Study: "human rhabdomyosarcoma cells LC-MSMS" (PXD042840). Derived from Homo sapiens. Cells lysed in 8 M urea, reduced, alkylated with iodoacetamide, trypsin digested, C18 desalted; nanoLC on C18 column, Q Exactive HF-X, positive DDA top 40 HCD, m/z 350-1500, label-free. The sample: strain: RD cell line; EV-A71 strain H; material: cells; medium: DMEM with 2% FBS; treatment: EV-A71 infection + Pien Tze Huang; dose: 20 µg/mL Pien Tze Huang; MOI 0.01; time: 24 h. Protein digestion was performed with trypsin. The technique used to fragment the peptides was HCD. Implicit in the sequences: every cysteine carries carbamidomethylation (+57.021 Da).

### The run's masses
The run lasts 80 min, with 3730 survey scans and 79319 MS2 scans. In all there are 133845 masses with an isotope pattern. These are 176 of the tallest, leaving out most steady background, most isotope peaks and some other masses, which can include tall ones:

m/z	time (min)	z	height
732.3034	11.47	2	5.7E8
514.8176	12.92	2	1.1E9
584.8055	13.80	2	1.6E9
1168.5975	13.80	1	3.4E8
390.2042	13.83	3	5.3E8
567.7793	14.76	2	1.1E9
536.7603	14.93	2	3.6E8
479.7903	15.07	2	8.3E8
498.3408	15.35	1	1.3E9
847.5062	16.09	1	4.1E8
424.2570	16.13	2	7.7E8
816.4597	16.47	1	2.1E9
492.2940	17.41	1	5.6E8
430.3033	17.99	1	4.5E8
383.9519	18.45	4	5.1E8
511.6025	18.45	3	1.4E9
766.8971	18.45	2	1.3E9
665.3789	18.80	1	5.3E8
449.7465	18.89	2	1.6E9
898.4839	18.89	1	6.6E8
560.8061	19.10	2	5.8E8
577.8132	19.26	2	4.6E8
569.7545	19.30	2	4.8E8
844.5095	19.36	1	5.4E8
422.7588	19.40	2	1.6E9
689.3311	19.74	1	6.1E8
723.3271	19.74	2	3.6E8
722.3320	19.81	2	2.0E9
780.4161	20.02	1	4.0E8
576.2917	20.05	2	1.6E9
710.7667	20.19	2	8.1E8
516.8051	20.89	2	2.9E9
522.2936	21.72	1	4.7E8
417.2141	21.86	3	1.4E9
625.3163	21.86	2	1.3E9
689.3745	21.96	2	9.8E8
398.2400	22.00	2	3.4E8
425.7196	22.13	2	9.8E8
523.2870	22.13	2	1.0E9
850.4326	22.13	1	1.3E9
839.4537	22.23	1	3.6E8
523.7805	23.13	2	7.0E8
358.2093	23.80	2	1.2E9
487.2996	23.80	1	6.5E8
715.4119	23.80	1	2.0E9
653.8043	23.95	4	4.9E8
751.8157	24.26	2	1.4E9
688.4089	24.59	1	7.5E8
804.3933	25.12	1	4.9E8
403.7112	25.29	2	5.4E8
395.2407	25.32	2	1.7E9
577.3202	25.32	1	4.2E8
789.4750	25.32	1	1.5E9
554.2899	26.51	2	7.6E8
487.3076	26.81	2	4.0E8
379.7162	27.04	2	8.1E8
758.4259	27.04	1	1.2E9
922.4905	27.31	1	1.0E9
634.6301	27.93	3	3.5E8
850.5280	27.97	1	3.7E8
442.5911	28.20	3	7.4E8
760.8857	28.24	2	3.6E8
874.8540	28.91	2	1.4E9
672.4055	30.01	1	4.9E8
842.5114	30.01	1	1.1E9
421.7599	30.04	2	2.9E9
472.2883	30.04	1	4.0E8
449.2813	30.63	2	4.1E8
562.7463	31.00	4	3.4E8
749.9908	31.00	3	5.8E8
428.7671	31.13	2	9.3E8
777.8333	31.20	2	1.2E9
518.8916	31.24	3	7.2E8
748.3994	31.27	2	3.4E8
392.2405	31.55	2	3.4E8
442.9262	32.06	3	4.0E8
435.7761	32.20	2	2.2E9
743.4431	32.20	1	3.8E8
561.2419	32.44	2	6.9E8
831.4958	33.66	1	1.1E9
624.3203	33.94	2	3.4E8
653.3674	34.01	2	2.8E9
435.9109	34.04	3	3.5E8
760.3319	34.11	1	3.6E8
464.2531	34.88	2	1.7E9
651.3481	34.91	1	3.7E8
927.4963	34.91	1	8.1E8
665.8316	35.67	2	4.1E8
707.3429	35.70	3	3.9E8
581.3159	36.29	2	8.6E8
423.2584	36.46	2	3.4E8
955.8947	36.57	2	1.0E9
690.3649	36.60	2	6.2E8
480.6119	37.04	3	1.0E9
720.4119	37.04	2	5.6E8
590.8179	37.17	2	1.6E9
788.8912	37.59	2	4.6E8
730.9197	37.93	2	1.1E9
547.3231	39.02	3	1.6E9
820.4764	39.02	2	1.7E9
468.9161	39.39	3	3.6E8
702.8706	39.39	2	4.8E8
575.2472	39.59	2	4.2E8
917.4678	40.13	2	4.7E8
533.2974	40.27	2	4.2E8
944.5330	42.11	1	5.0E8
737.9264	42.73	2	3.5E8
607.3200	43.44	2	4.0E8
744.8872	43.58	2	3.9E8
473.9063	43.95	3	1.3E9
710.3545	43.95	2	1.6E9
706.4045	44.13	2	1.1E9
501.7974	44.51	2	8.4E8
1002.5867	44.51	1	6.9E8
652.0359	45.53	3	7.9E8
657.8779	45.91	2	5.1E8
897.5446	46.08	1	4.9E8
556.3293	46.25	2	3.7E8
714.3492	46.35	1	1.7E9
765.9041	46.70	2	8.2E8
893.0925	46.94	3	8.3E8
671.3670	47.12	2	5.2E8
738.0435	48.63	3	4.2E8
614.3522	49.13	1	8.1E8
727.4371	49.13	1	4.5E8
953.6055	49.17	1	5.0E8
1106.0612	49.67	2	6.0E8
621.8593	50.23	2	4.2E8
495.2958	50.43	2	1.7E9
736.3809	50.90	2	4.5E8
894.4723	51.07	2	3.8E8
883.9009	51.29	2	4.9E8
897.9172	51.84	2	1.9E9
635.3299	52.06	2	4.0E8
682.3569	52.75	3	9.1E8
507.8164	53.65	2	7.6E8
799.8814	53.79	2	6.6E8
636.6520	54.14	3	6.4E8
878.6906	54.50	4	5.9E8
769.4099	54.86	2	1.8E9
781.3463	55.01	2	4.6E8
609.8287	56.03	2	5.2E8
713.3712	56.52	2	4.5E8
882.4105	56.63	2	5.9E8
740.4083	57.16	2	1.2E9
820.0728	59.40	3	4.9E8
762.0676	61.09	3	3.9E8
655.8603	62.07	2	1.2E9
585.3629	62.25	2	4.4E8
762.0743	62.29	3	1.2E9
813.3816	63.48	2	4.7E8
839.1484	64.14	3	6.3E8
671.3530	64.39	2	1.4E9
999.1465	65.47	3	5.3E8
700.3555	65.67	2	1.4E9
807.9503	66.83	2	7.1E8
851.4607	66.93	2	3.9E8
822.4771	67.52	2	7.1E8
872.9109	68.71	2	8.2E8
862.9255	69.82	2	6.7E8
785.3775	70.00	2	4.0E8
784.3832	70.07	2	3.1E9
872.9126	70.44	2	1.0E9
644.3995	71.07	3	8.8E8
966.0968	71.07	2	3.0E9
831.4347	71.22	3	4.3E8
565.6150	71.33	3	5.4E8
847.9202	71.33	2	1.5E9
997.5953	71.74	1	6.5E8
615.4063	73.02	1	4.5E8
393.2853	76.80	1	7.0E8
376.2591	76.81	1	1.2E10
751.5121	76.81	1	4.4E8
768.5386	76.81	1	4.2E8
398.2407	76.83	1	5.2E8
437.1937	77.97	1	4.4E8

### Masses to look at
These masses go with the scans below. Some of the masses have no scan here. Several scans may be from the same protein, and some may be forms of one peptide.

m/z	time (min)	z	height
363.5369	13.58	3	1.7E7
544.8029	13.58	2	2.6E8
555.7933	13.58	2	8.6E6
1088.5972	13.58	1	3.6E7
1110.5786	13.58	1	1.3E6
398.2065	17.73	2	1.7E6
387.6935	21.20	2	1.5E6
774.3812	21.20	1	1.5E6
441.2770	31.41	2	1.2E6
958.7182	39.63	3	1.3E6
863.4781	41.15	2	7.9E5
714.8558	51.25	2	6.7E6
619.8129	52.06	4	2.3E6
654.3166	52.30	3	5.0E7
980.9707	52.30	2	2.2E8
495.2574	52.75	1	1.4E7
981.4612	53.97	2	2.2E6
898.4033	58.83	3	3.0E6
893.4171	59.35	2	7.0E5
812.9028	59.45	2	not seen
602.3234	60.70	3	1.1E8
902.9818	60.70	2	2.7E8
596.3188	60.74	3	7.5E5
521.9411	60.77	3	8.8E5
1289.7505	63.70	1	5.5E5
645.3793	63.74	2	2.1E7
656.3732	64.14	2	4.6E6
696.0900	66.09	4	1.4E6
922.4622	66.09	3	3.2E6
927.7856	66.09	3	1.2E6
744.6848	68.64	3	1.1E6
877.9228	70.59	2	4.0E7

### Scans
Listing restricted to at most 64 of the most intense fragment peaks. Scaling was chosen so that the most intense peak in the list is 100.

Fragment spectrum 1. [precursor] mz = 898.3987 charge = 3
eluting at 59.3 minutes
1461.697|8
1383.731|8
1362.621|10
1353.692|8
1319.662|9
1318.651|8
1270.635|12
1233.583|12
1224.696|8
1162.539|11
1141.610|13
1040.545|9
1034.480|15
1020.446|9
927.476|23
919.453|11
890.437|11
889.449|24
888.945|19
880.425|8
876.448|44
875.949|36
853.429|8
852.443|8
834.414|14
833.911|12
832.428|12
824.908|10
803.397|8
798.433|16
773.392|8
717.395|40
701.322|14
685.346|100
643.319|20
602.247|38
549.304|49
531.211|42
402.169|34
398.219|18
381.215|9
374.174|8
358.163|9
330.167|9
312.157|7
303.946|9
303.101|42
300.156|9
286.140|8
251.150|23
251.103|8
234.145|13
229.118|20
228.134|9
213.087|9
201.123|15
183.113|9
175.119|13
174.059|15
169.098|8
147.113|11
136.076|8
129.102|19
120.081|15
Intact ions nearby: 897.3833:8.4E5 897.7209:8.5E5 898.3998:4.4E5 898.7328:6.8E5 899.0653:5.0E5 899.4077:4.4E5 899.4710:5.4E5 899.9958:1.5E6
Proposed sequence: (ac)-MEVEAVCGGAGEVEAQDSDPAPAFSK (99%)
Source protein: Replication factor C subunit 2 (RFC2, P35250)
Matched peaks:
m/z 549.30: y5
m/z 303.10: b2
m/z 531.21: b4
m/z 717.40: y7
m/z 602.25: b5
m/z 402.17: b3
m/z 129.10: y1-18
m/z 1034.48: y10
m/z 174.06: b1
m/z 120.08: Imm-F
m/z 701.32: b6
m/z 234.15: y2
m/z 832.43: y8
m/z 1233.58: y12
m/z 147.11: y1
m/z 1162.54: y11
m/z 919.45: y9
m/z 1362.62: y13
m/z 300.16: int VEA
m/z 358.16: int EVE
m/z 381.22: y3
m/z 374.17: a3
m/z 1461.70: y14
Looks chimeric with: DAVQLETLELPPGCVR, charge 2, m/z 898.97; its peaks: y1 175.12, b3 286.14, y6 685.35, y7 798.43, y8 927.48, y10 1141.61, y12 1383.73

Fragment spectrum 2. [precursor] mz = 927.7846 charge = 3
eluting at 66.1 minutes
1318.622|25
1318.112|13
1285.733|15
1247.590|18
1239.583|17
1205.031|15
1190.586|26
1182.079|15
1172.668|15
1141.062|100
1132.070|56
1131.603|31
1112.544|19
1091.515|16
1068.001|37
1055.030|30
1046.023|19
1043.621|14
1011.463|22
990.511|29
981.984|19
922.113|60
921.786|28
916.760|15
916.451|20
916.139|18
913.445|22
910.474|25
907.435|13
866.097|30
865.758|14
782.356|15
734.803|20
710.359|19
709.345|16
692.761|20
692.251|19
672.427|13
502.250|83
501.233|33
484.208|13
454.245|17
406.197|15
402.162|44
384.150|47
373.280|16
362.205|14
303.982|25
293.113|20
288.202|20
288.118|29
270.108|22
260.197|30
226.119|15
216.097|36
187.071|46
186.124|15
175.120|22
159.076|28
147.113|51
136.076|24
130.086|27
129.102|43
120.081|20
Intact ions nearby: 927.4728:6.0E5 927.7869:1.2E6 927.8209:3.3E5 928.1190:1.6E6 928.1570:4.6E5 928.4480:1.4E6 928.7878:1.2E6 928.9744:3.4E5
Proposed sequence: DATNVGDEGGFAPNILENKEGLELLK plus a calcium ion in place of two protons (+37.947 Da), site not determined (90%)
Source protein: Alpha-enolase (ENO1, P06733)
Matched peaks:
m/z 1141.06: y21^2
m/z 922.11: precursor-17^3
m/z 147.11: y1
m/z 384.15: b4-18
m/z 187.07: b2
m/z 402.16: b4
m/z 129.10: y1-18
m/z 216.10: int TN
m/z 501.23: b5
m/z 866.10: y24^3 13C
m/z 1055.03: y19^2
m/z 260.20: y2
m/z 288.12: b3
m/z 159.08: a2
m/z 921.79: precursor-18^3
m/z 130.09: y1-17
m/z 1190.59: y22^2
m/z 1318.62: b25^2 13C
m/z 270.11: b3-18
m/z 120.08: Imm-F
m/z 1112.54: y20^2
m/z 1046.02: y19-18^2
m/z 373.28: y3
m/z 1285.73: y11
m/z 1182.08: y22-17^2
m/z 1205.03: b23^2
m/z 865.76: y24^3
m/z 484.21: b5-17
m/z 1318.11: b25^2
m/z 672.43: y6

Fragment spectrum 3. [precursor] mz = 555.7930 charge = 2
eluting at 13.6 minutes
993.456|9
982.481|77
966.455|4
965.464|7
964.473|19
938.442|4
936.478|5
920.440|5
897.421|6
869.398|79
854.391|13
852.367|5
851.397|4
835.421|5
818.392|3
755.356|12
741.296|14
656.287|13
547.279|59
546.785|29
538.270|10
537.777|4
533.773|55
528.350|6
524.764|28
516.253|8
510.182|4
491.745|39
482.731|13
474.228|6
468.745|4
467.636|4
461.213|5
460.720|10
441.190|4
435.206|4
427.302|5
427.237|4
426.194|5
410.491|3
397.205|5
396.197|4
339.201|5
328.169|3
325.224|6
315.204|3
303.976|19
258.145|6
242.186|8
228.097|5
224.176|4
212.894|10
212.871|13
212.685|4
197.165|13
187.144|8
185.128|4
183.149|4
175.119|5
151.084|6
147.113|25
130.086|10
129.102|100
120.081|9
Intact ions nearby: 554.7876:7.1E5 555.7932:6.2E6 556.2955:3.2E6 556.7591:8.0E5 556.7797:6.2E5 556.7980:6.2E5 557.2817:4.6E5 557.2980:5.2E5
Proposed sequence: KLNVTEQEK and a sodium ion in place of a proton (+21.982 Da), position not fixed by the fragments (90%)
Source protein: Alpha-enolase (ENO1, P06733)
Matched peaks:
m/z 129.10: y1-18
m/z 869.40: y7
m/z 982.48: y8
m/z 547.28: precursor-17^2
m/z 491.75: y8^2
m/z 546.79: precursor-18^2
m/z 147.11: y1
m/z 964.47: b8
m/z 656.29: y5
m/z 755.36: y6
m/z 130.09: y1-17
m/z 242.19: b2
m/z 965.46: y8-17
m/z 474.23: b8-17^2
m/z 852.37: y7-17
m/z 936.48: a8
m/z 426.19: y3
m/z 339.20: b3-17
m/z 851.40: y7-18
m/z 224.18: b2-18
m/z 510.18: int TEQE(na)
m/z 435.21: y7^2

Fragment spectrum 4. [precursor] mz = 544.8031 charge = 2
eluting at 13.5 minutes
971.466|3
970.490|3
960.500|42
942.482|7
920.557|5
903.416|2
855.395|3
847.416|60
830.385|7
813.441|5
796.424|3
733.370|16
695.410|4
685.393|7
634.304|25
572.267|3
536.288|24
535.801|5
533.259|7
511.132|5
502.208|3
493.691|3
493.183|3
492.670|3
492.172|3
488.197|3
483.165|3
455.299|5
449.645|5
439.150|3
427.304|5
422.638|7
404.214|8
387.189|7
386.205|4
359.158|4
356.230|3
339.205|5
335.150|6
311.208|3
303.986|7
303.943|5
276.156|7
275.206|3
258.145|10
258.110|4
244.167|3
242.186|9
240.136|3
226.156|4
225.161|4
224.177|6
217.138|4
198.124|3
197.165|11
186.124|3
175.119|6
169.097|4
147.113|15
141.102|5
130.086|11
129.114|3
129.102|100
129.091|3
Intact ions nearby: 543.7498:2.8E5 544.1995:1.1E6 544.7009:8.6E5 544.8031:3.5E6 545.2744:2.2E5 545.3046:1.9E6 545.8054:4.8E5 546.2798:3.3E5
Compared with scan 3, the neutral mass is about 21.98 Da lighter. The peaks in common include that scan's b2 and y1. Shifted by that mass: that scan's b8 to 942.48, y3 to 404.21, y5 to 634.30, y6 to 733.37, y7 to 847.42.
Proposed sequence: KLNVTEQEK (99%)
Source protein: Alpha-enolase (ENO1, P06733)
Matched peaks:
m/z 129.10: y1-18
m/z 847.42: y7
m/z 960.50: y8
m/z 634.30: y5
m/z 536.29: precursor-17^2
m/z 733.37: y6
m/z 147.11: y1
m/z 130.09: y1-17
m/z 258.15: y2-18
m/z 242.19: b2
m/z 404.21: y3
m/z 533.26: y4
m/z 830.39: y7-17
m/z 276.16: y2
m/z 685.39: b6
m/z 387.19: y3-17
m/z 942.48: b8
m/z 224.18: b2-18
m/z 813.44: b7
m/z 339.21: b3-17
m/z 427.30: a4
m/z 455.30: b4
m/z 535.80: precursor-18^2
m/z 386.21: y3-18
m/z 225.16: b2-17
m/z 359.16: int TEQ
m/z 258.11: int EQ
m/z 356.23: b3
m/z 488.20: int TEQE
m/z 796.42: b7-17

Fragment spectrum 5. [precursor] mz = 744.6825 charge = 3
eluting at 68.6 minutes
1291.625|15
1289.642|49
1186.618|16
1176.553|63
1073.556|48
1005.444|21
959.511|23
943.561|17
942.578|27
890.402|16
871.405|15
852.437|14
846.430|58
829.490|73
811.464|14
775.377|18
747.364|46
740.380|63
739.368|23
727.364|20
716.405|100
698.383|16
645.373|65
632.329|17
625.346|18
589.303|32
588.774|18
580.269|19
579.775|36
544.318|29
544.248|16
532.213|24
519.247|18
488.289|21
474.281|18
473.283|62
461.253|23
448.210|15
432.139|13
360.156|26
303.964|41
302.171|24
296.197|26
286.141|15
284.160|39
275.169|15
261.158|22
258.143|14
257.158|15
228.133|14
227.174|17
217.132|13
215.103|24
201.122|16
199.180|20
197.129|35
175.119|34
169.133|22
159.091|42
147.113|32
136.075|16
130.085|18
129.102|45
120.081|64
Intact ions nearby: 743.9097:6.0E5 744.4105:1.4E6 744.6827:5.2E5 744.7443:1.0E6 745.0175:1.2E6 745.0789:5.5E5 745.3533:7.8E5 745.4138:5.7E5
Proposed sequence: PVVSIEDPFDQDDWGAWQK (99%)
Source protein: Alpha-enolase (ENO1, P06733)
Matched peaks:
m/z 120.08: Imm-F
m/z 740.38: b7
m/z 129.10: y1-18
m/z 159.09: Imm-W
m/z 197.13: b2
m/z 589.30: y5
m/z 147.11: y1
m/z 360.16: int DPF
m/z 296.20: b3
m/z 461.25: y3
m/z 169.13: a2
m/z 1005.44: y8
m/z 130.09: y1-17
m/z 775.38: y6
m/z 625.35: b6
m/z 890.40: y7
m/z 275.17: y2
m/z 257.16: y2-18
m/z 258.14: y2-17

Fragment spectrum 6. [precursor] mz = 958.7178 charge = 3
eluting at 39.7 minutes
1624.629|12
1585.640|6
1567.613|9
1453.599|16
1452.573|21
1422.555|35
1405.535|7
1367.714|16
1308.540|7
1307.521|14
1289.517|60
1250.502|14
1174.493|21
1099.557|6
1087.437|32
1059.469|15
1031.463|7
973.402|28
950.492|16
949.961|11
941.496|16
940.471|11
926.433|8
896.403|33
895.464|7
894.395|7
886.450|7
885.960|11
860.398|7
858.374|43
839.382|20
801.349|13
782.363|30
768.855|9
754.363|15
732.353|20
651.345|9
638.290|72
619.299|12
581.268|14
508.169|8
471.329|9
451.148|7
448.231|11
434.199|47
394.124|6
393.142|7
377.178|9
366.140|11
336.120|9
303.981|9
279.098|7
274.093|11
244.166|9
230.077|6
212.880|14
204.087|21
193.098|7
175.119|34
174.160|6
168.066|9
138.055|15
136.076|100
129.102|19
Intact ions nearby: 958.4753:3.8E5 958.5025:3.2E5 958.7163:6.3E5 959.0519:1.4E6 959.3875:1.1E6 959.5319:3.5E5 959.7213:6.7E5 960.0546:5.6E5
Proposed sequence: RGAYGGGYGGYDDYN(deam)GYNDGYGFGSDR (99%)
Source protein: Heterogeneous nuclear ribonucleoprotein H (HNRNPH1, P31943)
Matched peaks:
m/z 136.08: Imm-Y
m/z 638.29: y6
m/z 1289.52: b13
m/z 434.20: y4
m/z 858.37: y8
m/z 1422.56: y13
m/z 175.12: y1
m/z 896.40: b10
m/z 1087.44: y10
m/z 782.36: b8
m/z 973.40: y9
m/z 1174.49: b12
m/z 1452.57: b14
m/z 839.38: b9
m/z 1059.47: b11
m/z 754.36: a8
m/z 1250.50: y11
m/z 581.27: y5
m/z 1307.52: y12
m/z 801.35: y7
m/z 1624.63: b16
m/z 619.30: b7
m/z 448.23: b4
m/z 377.18: y3
m/z 1567.61: b15
m/z 336.12: int GYD
m/z 279.10: int YD
m/z 1405.54: y13-17
m/z 451.15: int GYDD
m/z 393.14: int YND
m/z 1031.46: a11
m/z 394.12: int YDD
m/z 230.08: int ND

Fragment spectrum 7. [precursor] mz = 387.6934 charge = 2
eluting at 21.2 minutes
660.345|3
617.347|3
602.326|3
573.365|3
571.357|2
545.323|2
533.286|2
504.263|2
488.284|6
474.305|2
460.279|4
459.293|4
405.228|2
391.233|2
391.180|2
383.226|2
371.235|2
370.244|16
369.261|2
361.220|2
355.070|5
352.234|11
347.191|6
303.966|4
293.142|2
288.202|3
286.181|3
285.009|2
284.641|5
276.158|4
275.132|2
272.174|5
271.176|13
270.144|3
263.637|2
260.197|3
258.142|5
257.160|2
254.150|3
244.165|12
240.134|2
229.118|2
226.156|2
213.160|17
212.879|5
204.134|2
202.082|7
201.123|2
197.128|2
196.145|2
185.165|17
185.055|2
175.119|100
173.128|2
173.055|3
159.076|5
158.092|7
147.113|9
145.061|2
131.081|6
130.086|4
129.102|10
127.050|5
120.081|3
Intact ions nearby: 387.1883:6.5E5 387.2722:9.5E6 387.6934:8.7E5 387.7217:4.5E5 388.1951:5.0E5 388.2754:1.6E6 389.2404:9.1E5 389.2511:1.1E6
Proposed sequence: GDNPFPK (85%); else something else (15%)
Source protein: Aldo-keto reductase family 1 member A1 (AKR1A1, P14550)
Matched peaks:
m/z 244.17: y2
m/z 129.10: y1-18
m/z 147.11: y1
m/z 488.28: y4
m/z 130.09: y1-17
m/z 173.06: b2
m/z 120.08: Imm-F
m/z 602.33: y5
m/z 226.16: y2-18
m/z 391.23: y3
m/z 145.06: a2

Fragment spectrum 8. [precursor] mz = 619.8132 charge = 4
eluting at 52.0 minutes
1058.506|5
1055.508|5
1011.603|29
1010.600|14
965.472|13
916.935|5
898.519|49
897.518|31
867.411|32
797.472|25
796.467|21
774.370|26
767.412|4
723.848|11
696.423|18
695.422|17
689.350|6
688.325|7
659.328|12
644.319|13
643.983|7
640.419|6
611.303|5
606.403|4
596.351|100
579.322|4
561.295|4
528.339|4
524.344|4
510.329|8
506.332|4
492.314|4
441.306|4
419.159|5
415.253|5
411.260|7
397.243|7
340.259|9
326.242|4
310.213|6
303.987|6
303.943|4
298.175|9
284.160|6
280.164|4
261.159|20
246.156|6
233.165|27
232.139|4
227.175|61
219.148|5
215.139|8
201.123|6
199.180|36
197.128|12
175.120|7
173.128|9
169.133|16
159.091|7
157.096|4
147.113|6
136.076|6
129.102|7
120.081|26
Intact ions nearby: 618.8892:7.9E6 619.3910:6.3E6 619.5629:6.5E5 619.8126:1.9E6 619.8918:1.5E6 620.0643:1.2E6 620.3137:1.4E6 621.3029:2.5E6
Proposed sequence: unidentified
Part of the spectrum fits: ILITTVPPNLR, charge 2, m/z 618.89; its peaks: y1 175.12, b2 227.18, b3 340.26, b4 441.31, y5 596.35, y6 695.42, y7 796.47, y8 897.52, y9 1010.60

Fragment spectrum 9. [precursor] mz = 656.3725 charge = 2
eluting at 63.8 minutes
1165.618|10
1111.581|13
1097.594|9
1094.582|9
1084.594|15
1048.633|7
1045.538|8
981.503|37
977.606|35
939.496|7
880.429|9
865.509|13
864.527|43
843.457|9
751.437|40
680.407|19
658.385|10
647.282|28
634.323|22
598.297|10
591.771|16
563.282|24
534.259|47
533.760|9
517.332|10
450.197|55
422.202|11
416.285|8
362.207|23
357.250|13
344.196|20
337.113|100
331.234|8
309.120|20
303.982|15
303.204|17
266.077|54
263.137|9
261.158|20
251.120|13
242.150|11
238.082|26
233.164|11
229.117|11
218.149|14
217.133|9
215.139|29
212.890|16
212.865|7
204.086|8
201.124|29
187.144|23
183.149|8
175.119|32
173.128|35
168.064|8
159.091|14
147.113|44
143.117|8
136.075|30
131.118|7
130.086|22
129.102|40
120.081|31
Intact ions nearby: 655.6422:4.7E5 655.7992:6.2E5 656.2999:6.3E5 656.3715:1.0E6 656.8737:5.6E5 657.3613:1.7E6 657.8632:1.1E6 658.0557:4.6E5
Proposed sequence: GAVGALLVYDIAK and a sodium ion in place of a proton (+21.982 Da), position not fixed by the fragments (40%); else something else (60%)
Source protein: Ras-related protein Rab-11B (RAB11B, Q15907) (or a close relative), if the peptide is right
Matched peaks:
m/z 147.11: y1
m/z 129.10: y1-18
m/z 981.50: b10
m/z 136.08: Imm-Y
m/z 201.12: y2-17
m/z 130.09: y1-17
m/z 1084.59: y10
m/z 218.15: y2
m/z 1165.62: b12
m/z 1094.58: b11
m/z 843.46: y7
m/z 331.23: y3

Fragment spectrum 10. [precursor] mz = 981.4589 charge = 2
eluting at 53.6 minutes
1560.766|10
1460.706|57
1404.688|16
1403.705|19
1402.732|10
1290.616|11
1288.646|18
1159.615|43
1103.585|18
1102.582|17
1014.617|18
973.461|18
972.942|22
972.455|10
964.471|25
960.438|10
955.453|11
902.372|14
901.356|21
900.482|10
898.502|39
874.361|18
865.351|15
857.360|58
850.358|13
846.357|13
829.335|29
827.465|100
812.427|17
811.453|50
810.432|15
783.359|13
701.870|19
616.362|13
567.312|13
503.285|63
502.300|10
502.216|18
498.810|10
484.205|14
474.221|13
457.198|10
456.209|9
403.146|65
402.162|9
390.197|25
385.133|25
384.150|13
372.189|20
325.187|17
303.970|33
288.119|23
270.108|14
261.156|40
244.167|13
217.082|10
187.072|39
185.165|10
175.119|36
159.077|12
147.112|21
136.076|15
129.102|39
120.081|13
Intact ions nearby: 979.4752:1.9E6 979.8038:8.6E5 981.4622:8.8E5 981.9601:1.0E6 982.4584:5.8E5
Against scan 2, this peptide measures about 819.43 Da lighter. Recurring here: scan 2's b2, b3 and y1.
Proposed sequence: DATN(deam)VGDEGGFAPNILENK (90%)
Source protein: Alpha-enolase (ENO1, P06733)
Matched peaks:
m/z 827.47: y7
m/z 403.15: b4
m/z 503.29: y4
m/z 1460.71: y14
m/z 1159.62: y11
m/z 261.16: y2
m/z 129.10: y1-18
m/z 898.50: y8
m/z 187.07: b2
m/z 385.13: b4-18
m/z 390.20: y3
m/z 288.12: b3
m/z 972.94: precursor-17^2
m/z 147.11: y1
m/z 372.19: y3-18
m/z 502.22: b5
m/z 1288.65: y12
m/z 1103.59: y10 13C
m/z 1102.58: y10
m/z 325.19: int PNI
m/z 810.43: y7-17
m/z 270.11: b3-18
m/z 484.21: b5-18
m/z 474.22: a5
m/z 120.08: Imm-F
m/z 616.36: y5
m/z 567.31: int PNILE
m/z 159.08: a2
m/z 972.46: precursor-18^2
m/z 217.08: int TN(deam)

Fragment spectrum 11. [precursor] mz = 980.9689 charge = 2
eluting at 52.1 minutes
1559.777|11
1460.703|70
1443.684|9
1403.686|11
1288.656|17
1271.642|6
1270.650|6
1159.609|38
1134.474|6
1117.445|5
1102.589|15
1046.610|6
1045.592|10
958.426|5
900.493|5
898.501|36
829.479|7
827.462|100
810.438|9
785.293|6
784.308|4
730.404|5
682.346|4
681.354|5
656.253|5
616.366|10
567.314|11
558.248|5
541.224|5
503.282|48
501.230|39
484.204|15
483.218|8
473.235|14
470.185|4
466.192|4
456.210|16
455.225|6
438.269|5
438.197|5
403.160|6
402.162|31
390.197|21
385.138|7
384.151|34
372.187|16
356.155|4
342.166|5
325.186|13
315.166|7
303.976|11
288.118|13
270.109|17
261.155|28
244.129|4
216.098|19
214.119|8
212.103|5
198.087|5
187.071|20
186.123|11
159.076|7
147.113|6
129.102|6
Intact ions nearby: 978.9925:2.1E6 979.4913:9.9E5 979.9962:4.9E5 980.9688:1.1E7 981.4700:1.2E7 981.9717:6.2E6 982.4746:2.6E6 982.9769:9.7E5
Relative to scan 10, the neutral mass is about 0.98 Da lighter. Shared peaks include that scan's y4, y5, y7, y8, y10, y11, y12 and y14. Shifted by that mass: scan 10's b4 to 402.16, b5 to 501.23.
Proposed sequence: DATNVGDEGGFAPNILENK (99%)
Source protein: Alpha-enolase (ENO1, P06733)
Matched peaks:
m/z 827.46: y7
m/z 1460.70: y14
m/z 503.28: y4
m/z 501.23: b5
m/z 1159.61: y11
m/z 898.50: y8
m/z 384.15: b4-18
m/z 402.16: b4
m/z 261.16: y2
m/z 390.20: y3
m/z 187.07: b2
m/z 216.10: int TN
m/z 270.11: b3-18
m/z 1288.66: y12
m/z 372.19: y3-18
m/z 484.20: b5-17
m/z 1102.59: y10
m/z 473.24: a5
m/z 288.12: b3
m/z 325.19: int PNI
m/z 186.12: int NV-28
m/z 567.31: int PNILE
m/z 1559.78: y15
m/z 1403.69: y13
m/z 616.37: y5
m/z 810.44: y7-17
m/z 1443.68: y14-17
m/z 483.22: b5-18
m/z 214.12: int NV
m/z 315.17: int TNV
m/z 385.14: b4-17
m/z 159.08: a2
m/z 785.29: b8-17
m/z 129.10: y1-18
m/z 1270.65: y12-18
m/z 147.11: y1
m/z 1134.47: b12
m/z 1117.45: b12-17
m/z 558.25: b6
m/z 198.09: int TN-18
m/z 438.27: int PNIL
m/z 681.35: int PNILEN
m/z 730.40: y6
m/z 656.25: b7-17
m/z 541.22: b6-17
m/z 212.10: int PN
m/z 784.31: b8-18
m/z 244.13: y2-17

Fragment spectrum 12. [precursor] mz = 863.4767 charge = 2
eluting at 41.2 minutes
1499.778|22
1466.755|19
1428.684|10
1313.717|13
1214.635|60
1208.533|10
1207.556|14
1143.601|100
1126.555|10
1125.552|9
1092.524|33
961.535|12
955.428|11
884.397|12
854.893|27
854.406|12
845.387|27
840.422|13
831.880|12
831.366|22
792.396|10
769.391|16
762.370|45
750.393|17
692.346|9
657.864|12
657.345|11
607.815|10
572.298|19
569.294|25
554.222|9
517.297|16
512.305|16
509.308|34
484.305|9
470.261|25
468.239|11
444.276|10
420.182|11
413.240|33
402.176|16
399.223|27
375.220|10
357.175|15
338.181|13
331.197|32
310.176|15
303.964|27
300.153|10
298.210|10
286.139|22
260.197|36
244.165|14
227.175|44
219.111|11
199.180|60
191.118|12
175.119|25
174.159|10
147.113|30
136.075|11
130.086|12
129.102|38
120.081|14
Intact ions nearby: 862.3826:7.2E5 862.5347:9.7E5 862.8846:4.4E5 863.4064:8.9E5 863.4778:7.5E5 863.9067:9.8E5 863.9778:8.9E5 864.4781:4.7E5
Proposed sequence: LIADVAPSAIREN(deam)DIK (80%); else something else (20%)
Source protein: Flap endonuclease 1 (FEN1, P39748), if the peptide is right
Matched peaks:
m/z 1143.60: y10
m/z 199.18: a2
m/z 1214.64: y11
m/z 227.18: b2
m/z 129.10: y1-18
m/z 260.20: y2
m/z 413.24: b4
m/z 147.11: y1
m/z 399.22: int IADV
m/z 286.14: int ADV
m/z 1499.78: y14
m/z 572.30: y10^2
m/z 1466.76: b14
m/z 750.39: y14^2
m/z 512.31: b5
m/z 357.18: int ADVA
m/z 1313.72: y12
m/z 130.09: y1-17
m/z 657.35: y12^2
m/z 300.15: int IAD
m/z 1126.56: y10-17
m/z 298.21: b3
m/z 375.22: y3
m/z 607.82: y11^2

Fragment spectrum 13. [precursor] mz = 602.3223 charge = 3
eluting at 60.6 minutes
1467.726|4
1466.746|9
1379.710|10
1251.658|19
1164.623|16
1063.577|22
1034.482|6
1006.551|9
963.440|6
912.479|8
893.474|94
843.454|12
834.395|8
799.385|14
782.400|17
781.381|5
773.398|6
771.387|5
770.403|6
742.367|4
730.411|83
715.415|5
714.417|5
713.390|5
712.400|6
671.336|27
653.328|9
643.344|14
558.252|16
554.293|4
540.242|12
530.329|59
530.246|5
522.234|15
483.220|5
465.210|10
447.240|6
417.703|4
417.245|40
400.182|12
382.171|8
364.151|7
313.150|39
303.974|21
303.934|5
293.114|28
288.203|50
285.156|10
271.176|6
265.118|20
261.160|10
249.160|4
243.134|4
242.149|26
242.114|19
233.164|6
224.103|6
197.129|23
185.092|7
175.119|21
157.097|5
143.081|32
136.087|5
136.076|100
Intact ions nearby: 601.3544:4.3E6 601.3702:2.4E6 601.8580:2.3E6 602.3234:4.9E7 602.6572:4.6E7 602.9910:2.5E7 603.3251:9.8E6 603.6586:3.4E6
Proposed sequence: AAVPSGASTGIYEALELR (99%)
Source protein: Alpha-enolase (ENO1, P06733) (or a close relative)
Matched peaks:
m/z 136.08: Imm-Y
m/z 893.47: y7
m/z 730.41: y6
m/z 530.33: y4
m/z 288.20: y2
m/z 417.25: y3
m/z 313.15: int PSGA
m/z 143.08: b2
m/z 293.11: int YE
m/z 242.15: b3
m/z 197.13: int VP
m/z 1063.58: y9
m/z 175.12: y1
m/z 265.12: int YE-28
m/z 1251.66: y11
m/z 242.11: int PSG
m/z 782.40: y15^2
m/z 1164.62: y10
m/z 400.18: int PSGAS
m/z 1379.71: y13
m/z 1006.55: y8
m/z 1466.75: y14
m/z 912.48: b11
m/z 185.09: int PS
m/z 364.15: int YEA
m/z 773.40: y15-18^2
m/z 271.18: y2-17
m/z 447.24: y7^2
m/z 712.40: y6-18
m/z 224.10: int PSG-18
m/z 157.10: int PS-28
m/z 781.38: b10-18
m/z 554.29: b7
m/z 742.37: b9
m/z 243.13: int LE

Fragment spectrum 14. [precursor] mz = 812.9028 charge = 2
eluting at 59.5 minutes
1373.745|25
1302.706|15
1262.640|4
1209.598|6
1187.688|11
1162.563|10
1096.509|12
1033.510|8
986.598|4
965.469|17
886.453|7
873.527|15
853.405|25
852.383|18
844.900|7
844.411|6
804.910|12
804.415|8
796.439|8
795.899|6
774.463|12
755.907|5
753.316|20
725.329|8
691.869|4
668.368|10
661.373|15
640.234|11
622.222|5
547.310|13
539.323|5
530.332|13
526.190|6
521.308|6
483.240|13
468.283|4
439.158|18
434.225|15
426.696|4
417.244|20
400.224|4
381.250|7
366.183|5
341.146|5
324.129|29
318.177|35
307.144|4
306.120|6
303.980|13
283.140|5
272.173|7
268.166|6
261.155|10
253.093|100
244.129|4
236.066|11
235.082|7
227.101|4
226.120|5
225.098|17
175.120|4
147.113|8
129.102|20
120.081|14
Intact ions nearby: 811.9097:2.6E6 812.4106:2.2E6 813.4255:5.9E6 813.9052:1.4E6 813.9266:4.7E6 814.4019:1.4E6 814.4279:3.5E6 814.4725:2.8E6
Proposed sequence: no confident match

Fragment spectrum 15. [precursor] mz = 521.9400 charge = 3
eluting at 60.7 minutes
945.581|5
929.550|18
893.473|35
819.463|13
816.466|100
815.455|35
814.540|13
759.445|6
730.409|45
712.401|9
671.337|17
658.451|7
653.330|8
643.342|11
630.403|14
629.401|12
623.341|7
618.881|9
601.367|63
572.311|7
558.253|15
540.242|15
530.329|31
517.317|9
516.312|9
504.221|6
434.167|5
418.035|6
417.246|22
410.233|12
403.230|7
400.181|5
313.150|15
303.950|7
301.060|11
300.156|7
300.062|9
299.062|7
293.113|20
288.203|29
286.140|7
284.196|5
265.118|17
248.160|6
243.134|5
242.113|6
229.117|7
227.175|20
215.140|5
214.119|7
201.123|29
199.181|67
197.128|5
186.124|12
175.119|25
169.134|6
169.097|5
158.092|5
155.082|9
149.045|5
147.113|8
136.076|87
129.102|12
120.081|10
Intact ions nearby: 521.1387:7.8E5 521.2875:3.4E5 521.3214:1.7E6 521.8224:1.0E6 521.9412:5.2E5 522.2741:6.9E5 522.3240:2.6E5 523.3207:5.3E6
Relative to scan 13, this peptide measures about 241.15 Da lighter. The peaks in common include scan 13's y1, y2, y3, y4, y6 and y7. Shifted by that mass: scan 13's b7 to 313.15 (b4 here), b11 to 671.34 (b8 here).
Proposed sequence: PSGASTGIYEALELR (99%)
Source protein: Alpha-enolase (ENO1, P06733) (or a close relative)
Matched peaks:
m/z 136.08: Imm-Y
m/z 601.37: y5
m/z 730.41: y6
m/z 893.47: y7
m/z 530.33: y4
m/z 288.20: y2
m/z 175.12: y1
m/z 417.25: y3
m/z 293.11: int YE
m/z 671.34: b8
m/z 265.12: int YE-28
m/z 313.15: b4
m/z 558.25: b7
m/z 540.24: b7-18
m/z 643.34: a8
m/z 712.40: y6-18
m/z 653.33: b8-18
m/z 214.12: a3
m/z 242.11: b3
m/z 215.14: int LE-28
m/z 158.09: y1-17
m/z 243.13: int LE
m/z 400.18: b5

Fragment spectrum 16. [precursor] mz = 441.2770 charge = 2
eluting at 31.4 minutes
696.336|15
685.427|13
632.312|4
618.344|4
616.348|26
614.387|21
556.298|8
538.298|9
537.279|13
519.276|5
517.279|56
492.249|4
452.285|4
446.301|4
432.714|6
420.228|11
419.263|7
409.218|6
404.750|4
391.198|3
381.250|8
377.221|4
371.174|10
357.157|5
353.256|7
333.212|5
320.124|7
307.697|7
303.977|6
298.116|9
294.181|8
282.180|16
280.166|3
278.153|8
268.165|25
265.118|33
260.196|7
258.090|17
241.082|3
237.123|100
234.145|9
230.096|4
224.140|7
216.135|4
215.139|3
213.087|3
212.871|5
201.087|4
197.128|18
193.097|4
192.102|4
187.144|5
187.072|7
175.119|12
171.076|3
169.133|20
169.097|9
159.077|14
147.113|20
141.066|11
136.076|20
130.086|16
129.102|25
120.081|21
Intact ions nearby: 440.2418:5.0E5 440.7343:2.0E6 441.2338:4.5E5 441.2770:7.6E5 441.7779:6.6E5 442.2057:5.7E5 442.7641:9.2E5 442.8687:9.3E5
Proposed sequence: T(-h2o)IAPALVSK (90%)
Source protein: Alpha-enolase (ENO1, P06733)
Matched peaks:
m/z 268.17: b3
m/z 129.10: y1-18
m/z 614.39: y6
m/z 147.11: y1
m/z 169.13: a2
m/z 197.13: b2
m/z 282.18: int IAP
m/z 130.09: y1-17
m/z 685.43: y7
m/z 234.15: y2
m/z 381.25: int PALV
m/z 307.70: y6^2
m/z 333.21: y3
m/z 446.30: y4
m/z 216.14: y2-18
m/z 215.14: y4-17^2

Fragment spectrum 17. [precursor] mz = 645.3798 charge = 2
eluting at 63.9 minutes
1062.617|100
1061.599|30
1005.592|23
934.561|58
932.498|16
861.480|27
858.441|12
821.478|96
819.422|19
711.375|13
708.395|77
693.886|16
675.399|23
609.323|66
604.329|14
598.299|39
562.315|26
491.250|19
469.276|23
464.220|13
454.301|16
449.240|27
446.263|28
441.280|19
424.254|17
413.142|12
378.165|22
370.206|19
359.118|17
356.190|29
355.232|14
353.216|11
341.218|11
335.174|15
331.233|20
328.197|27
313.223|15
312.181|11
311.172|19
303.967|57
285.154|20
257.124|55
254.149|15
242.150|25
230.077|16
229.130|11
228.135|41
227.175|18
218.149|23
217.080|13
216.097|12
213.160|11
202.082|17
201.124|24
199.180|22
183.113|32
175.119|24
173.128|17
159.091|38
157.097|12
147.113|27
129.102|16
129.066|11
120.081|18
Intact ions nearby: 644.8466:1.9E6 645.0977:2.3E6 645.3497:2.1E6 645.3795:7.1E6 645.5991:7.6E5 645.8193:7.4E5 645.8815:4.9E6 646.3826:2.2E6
Proposed sequence: GAVGALLVYDIAK (99%)
Source protein: Ras-related protein Rab-11B (RAB11B, Q15907) (or a close relative)
Matched peaks:
m/z 1062.62: y10
m/z 821.48: y7
m/z 708.40: y6
m/z 609.32: y5
m/z 934.56: y8
m/z 228.14: b3
m/z 356.19: b5
m/z 446.26: y4
m/z 147.11: y1
m/z 328.20: a5
m/z 242.15: int GAL
m/z 201.12: y2-17
m/z 469.28: b6
m/z 1005.59: y9
m/z 218.15: y2
m/z 199.18: int LL-28
m/z 378.17: int VYD
m/z 285.15: b4
m/z 331.23: y3
m/z 491.25: int LVYD
m/z 441.28: a6
m/z 227.18: int LL
m/z 129.10: y1-18
m/z 313.22: y3-18
m/z 355.23: int GALL
m/z 157.10: int VG
m/z 341.22: int VGAL
m/z 213.16: int LV
m/z 129.07: b2

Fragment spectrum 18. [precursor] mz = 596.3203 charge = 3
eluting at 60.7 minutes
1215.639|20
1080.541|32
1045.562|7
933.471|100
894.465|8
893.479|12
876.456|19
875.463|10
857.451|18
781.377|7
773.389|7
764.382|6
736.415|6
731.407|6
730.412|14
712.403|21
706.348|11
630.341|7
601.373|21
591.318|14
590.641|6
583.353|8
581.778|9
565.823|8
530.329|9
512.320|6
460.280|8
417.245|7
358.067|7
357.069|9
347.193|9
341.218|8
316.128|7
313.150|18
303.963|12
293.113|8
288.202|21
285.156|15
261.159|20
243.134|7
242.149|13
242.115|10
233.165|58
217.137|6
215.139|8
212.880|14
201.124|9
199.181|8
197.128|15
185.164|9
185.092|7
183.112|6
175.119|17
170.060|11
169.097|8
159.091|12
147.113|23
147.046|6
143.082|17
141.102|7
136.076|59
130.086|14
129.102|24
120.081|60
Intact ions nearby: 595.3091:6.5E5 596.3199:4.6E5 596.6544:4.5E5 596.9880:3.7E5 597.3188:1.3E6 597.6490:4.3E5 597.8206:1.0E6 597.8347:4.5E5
Proposed sequence: unassigned

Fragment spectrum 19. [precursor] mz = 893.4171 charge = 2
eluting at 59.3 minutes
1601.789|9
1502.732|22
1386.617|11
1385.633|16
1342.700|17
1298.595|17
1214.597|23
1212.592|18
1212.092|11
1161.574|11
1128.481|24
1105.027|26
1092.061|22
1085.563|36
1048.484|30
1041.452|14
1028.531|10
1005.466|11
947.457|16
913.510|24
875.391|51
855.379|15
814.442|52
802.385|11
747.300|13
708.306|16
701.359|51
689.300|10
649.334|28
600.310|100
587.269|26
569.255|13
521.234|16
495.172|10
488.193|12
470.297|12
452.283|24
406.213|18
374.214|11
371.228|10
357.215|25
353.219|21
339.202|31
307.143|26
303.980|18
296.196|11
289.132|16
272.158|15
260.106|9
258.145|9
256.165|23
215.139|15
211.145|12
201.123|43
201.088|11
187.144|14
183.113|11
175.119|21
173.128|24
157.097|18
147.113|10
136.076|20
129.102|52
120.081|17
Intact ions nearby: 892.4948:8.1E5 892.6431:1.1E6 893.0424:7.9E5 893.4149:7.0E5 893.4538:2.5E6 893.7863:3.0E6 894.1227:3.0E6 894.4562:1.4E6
Proposed sequence: SLAESGLSWFSESEEK (99%)
Source protein: Neuron navigator 1 (NAV1, Q8NEY1)
Matched peaks:
m/z 129.10: y1-18
m/z 201.12: b2
m/z 1128.48: y9
m/z 173.13: a2
m/z 120.08: Imm-F
m/z 1298.60: y11
m/z 708.31: y6
m/z 1385.63: y12
m/z 521.23: y8^2
m/z 272.16: b3
m/z 855.38: y7
m/z 1041.45: y8
m/z 183.11: b2-18
m/z 147.11: y1
m/z 258.15: y2-18

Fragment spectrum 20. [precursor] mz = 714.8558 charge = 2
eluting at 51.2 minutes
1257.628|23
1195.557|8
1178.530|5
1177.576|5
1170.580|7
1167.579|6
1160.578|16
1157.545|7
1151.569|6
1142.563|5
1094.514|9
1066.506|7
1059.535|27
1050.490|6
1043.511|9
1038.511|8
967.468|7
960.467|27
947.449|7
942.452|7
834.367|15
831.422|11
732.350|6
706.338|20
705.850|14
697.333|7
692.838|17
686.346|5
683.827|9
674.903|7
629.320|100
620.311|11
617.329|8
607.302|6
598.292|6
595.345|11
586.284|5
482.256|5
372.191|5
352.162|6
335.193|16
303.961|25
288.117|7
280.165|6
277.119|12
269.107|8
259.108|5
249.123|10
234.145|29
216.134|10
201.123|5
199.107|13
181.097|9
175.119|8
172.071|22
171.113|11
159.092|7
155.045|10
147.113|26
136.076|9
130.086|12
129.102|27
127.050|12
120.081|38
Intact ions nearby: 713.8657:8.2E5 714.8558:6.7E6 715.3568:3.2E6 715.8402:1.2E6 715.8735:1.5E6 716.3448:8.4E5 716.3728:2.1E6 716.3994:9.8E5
Proposed sequence: GNPTVEVDLFTSK with a sodium ion in place of a proton (+21.982 Da) (unlocalised) (90%)
Source protein: Alpha-enolase (ENO1, P06733)
Matched peaks:
m/z 629.32: y11^2
m/z 120.08: Imm-F
m/z 234.15: y2
m/z 129.10: y1-18
m/z 960.47: y8
m/z 1059.54: y9
m/z 147.11: y1
m/z 1257.63: y11
m/z 172.07: b2
m/z 706.34: precursor-17^2
m/z 335.19: y3
m/z 1160.58: y10
m/z 834.37: b8
m/z 705.85: precursor-18^2
m/z 199.11: int PT
m/z 130.09: y1-17
m/z 171.11: int PT-28
m/z 595.35: y5
m/z 620.31: y11-18^2
m/z 831.42: y7
m/z 249.12: int FT
m/z 155.05: b2-17
m/z 216.13: y2-18
m/z 181.10: int PT-18
m/z 1094.51: b10
m/z 1195.56: b11
m/z 947.45: b9
m/z 942.45: y8-18
m/z 732.35: y6
m/z 598.29: b6
m/z 352.16: b4-18
m/z 1142.56: y10-18
m/z 482.26: y4
m/z 201.12: int TV
m/z 686.35: y12^2
m/z 1178.53: b11-17

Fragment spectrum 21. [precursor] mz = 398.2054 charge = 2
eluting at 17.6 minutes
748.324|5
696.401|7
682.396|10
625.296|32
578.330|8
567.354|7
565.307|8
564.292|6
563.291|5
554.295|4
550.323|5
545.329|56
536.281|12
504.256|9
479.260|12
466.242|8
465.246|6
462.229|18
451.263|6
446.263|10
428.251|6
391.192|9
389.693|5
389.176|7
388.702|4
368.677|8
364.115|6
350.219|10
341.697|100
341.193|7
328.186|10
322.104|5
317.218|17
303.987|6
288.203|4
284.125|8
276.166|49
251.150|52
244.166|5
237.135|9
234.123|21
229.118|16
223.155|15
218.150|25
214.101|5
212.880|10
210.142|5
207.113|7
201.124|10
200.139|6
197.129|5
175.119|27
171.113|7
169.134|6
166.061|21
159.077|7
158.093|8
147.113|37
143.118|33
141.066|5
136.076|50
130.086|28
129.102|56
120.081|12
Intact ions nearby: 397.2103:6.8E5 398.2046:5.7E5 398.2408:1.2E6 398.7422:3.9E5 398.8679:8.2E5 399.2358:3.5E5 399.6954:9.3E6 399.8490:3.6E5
Proposed sequence: GLYADTR (98%)
Source protein: Nuclear cap-binding protein subunit 3 (NCBP3, Q53F19)
Matched peaks:
m/z 136.08: Imm-Y
m/z 276.17: y2
m/z 143.12: a2
m/z 625.30: y5
m/z 175.12: y1
m/z 462.23: y4
m/z 391.19: y3
m/z 158.09: y1-17
m/z 171.11: b2
m/z 389.69: precursor-17^2
Looks chimeric with: LHVEVAK, charge 2, m/z 398.24; its peaks: y1 147.11, y2 218.15, b2 251.15, y3 317.22, b3 350.22, y4 446.26, b4 479.26, y5 545.33, b5 578.33

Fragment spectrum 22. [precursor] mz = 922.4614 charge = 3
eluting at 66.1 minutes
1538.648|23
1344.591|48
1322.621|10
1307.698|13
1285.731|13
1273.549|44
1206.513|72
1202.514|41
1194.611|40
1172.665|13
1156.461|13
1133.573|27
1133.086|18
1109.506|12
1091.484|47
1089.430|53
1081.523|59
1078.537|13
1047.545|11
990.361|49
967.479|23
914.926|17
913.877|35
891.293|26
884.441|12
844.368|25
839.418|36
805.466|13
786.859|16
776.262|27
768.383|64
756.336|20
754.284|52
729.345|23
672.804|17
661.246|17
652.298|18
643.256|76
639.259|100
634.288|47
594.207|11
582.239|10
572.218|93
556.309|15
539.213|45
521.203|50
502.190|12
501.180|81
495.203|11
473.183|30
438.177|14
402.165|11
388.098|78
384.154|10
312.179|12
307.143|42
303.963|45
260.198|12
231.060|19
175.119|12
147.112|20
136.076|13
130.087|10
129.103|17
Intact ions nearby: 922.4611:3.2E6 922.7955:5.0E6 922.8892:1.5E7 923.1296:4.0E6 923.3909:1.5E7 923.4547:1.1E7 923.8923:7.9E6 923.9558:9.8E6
Proposed sequence: DATNVGDEGGFAPNILENKEGLELLK plus a sodium ion in place of a proton (+21.982 Da), site not determined (40%); else something else (60%)
Source protein: Alpha-enolase (ENO1, P06733), if the peptide is right
Matched peaks:
m/z 147.11: y1
m/z 1133.09: y21^2
m/z 129.10: y1-18
m/z 1172.67: y10
m/z 1285.73: y11
m/z 805.47: y14^2
m/z 1156.46: b12
m/z 260.20: y2
m/z 402.17: b4
m/z 384.15: b4-18
m/z 130.09: y1-17

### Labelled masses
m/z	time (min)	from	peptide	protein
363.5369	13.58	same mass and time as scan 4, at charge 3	KLNVTEQEK	ENO1
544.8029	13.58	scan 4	KLNVTEQEK	ENO1
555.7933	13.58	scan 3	KLNVTEQEK with a sodium ion in place of a proton (+21.982 Da); the site is not settled	ENO1
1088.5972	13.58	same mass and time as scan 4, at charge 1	KLNVTEQEK	ENO1
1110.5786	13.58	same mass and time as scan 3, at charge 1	KLNVTEQEK with a sodium ion in place of a proton (+21.982 Da); the site is not settled	ENO1
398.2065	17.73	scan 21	GLYADTR	NCBP3
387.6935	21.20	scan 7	GDNPFPK	AKR1A1
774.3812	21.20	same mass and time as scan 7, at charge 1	GDNPFPK	AKR1A1
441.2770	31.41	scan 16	T(-h2o)IAPALVSK	ENO1
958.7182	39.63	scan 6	RGAYGGGYGGYDDYN(deam)GYNDGYGFGSDR	HNRNPH1
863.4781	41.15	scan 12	LIADVAPSAIREN(deam)DIK (uncertain)	FEN1, if the peptide is right
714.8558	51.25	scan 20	GNPTVEVDLFTSK + a sodium ion in place of a proton (+21.982 Da) (site open)	ENO1
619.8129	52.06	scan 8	unassigned	-
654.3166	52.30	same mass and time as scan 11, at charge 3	DATNVGDEGGFAPNILENK	ENO1
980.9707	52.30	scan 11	DATNVGDEGGFAPNILENK	ENO1
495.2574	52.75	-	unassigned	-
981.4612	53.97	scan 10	DATN(deam)VGDEGGFAPNILENK	ENO1
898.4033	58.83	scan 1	(ac)-MEVEAVCGGAGEVEAQDSDPAPAFSK	RFC2
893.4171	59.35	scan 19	SLAESGLSWFSESEEK	NAV1
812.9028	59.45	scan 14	unassigned	-
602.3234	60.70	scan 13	AAVPSGASTGIYEALELR	ENO1 (or a close relative)
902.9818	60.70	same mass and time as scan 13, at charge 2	AAVPSGASTGIYEALELR	ENO1 (or a close relative)
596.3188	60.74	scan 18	unassigned	-
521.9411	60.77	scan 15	PSGASTGIYEALELR	ENO1 (or a close relative)
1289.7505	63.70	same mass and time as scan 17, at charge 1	GAVGALLVYDIAK	RAB11B (or a close relative)
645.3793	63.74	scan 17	GAVGALLVYDIAK	RAB11B (or a close relative)
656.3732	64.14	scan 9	GAVGALLVYDIAK, carrying a sodium ion in place of a proton (+21.982 Da) at an undetermined site (only a guess)	RAB11B (or a close relative), if the peptide is right
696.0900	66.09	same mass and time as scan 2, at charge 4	DATNVGDEGGFAPNILENKEGLELLK + a calcium ion in place of two protons (+37.947 Da) (site open)	ENO1
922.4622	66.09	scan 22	DATNVGDEGGFAPNILENKEGLELLK with a sodium ion in place of a proton (+21.982 Da); the site is not settled (only a guess)	ENO1, if the peptide is right
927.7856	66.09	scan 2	DATNVGDEGGFAPNILENKEGLELLK, carrying a calcium ion in place of two protons (+37.947 Da) at an undetermined site	ENO1
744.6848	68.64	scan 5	PVVSIEDPFDQDDWGAWQK	ENO1
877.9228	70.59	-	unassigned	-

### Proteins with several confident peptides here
- Scans 2, 3, 4, 5, 10, 11, 13, 15, 16 and 20: 8 peptides of Alpha-enolase (ENO1, P06733). These scans cover residues 16-28, 33-50, 72-89, 203-228 and 288-306 of its 434 residues. 2 of the peptides could also come from a close relative. Scan 22 may belong here too.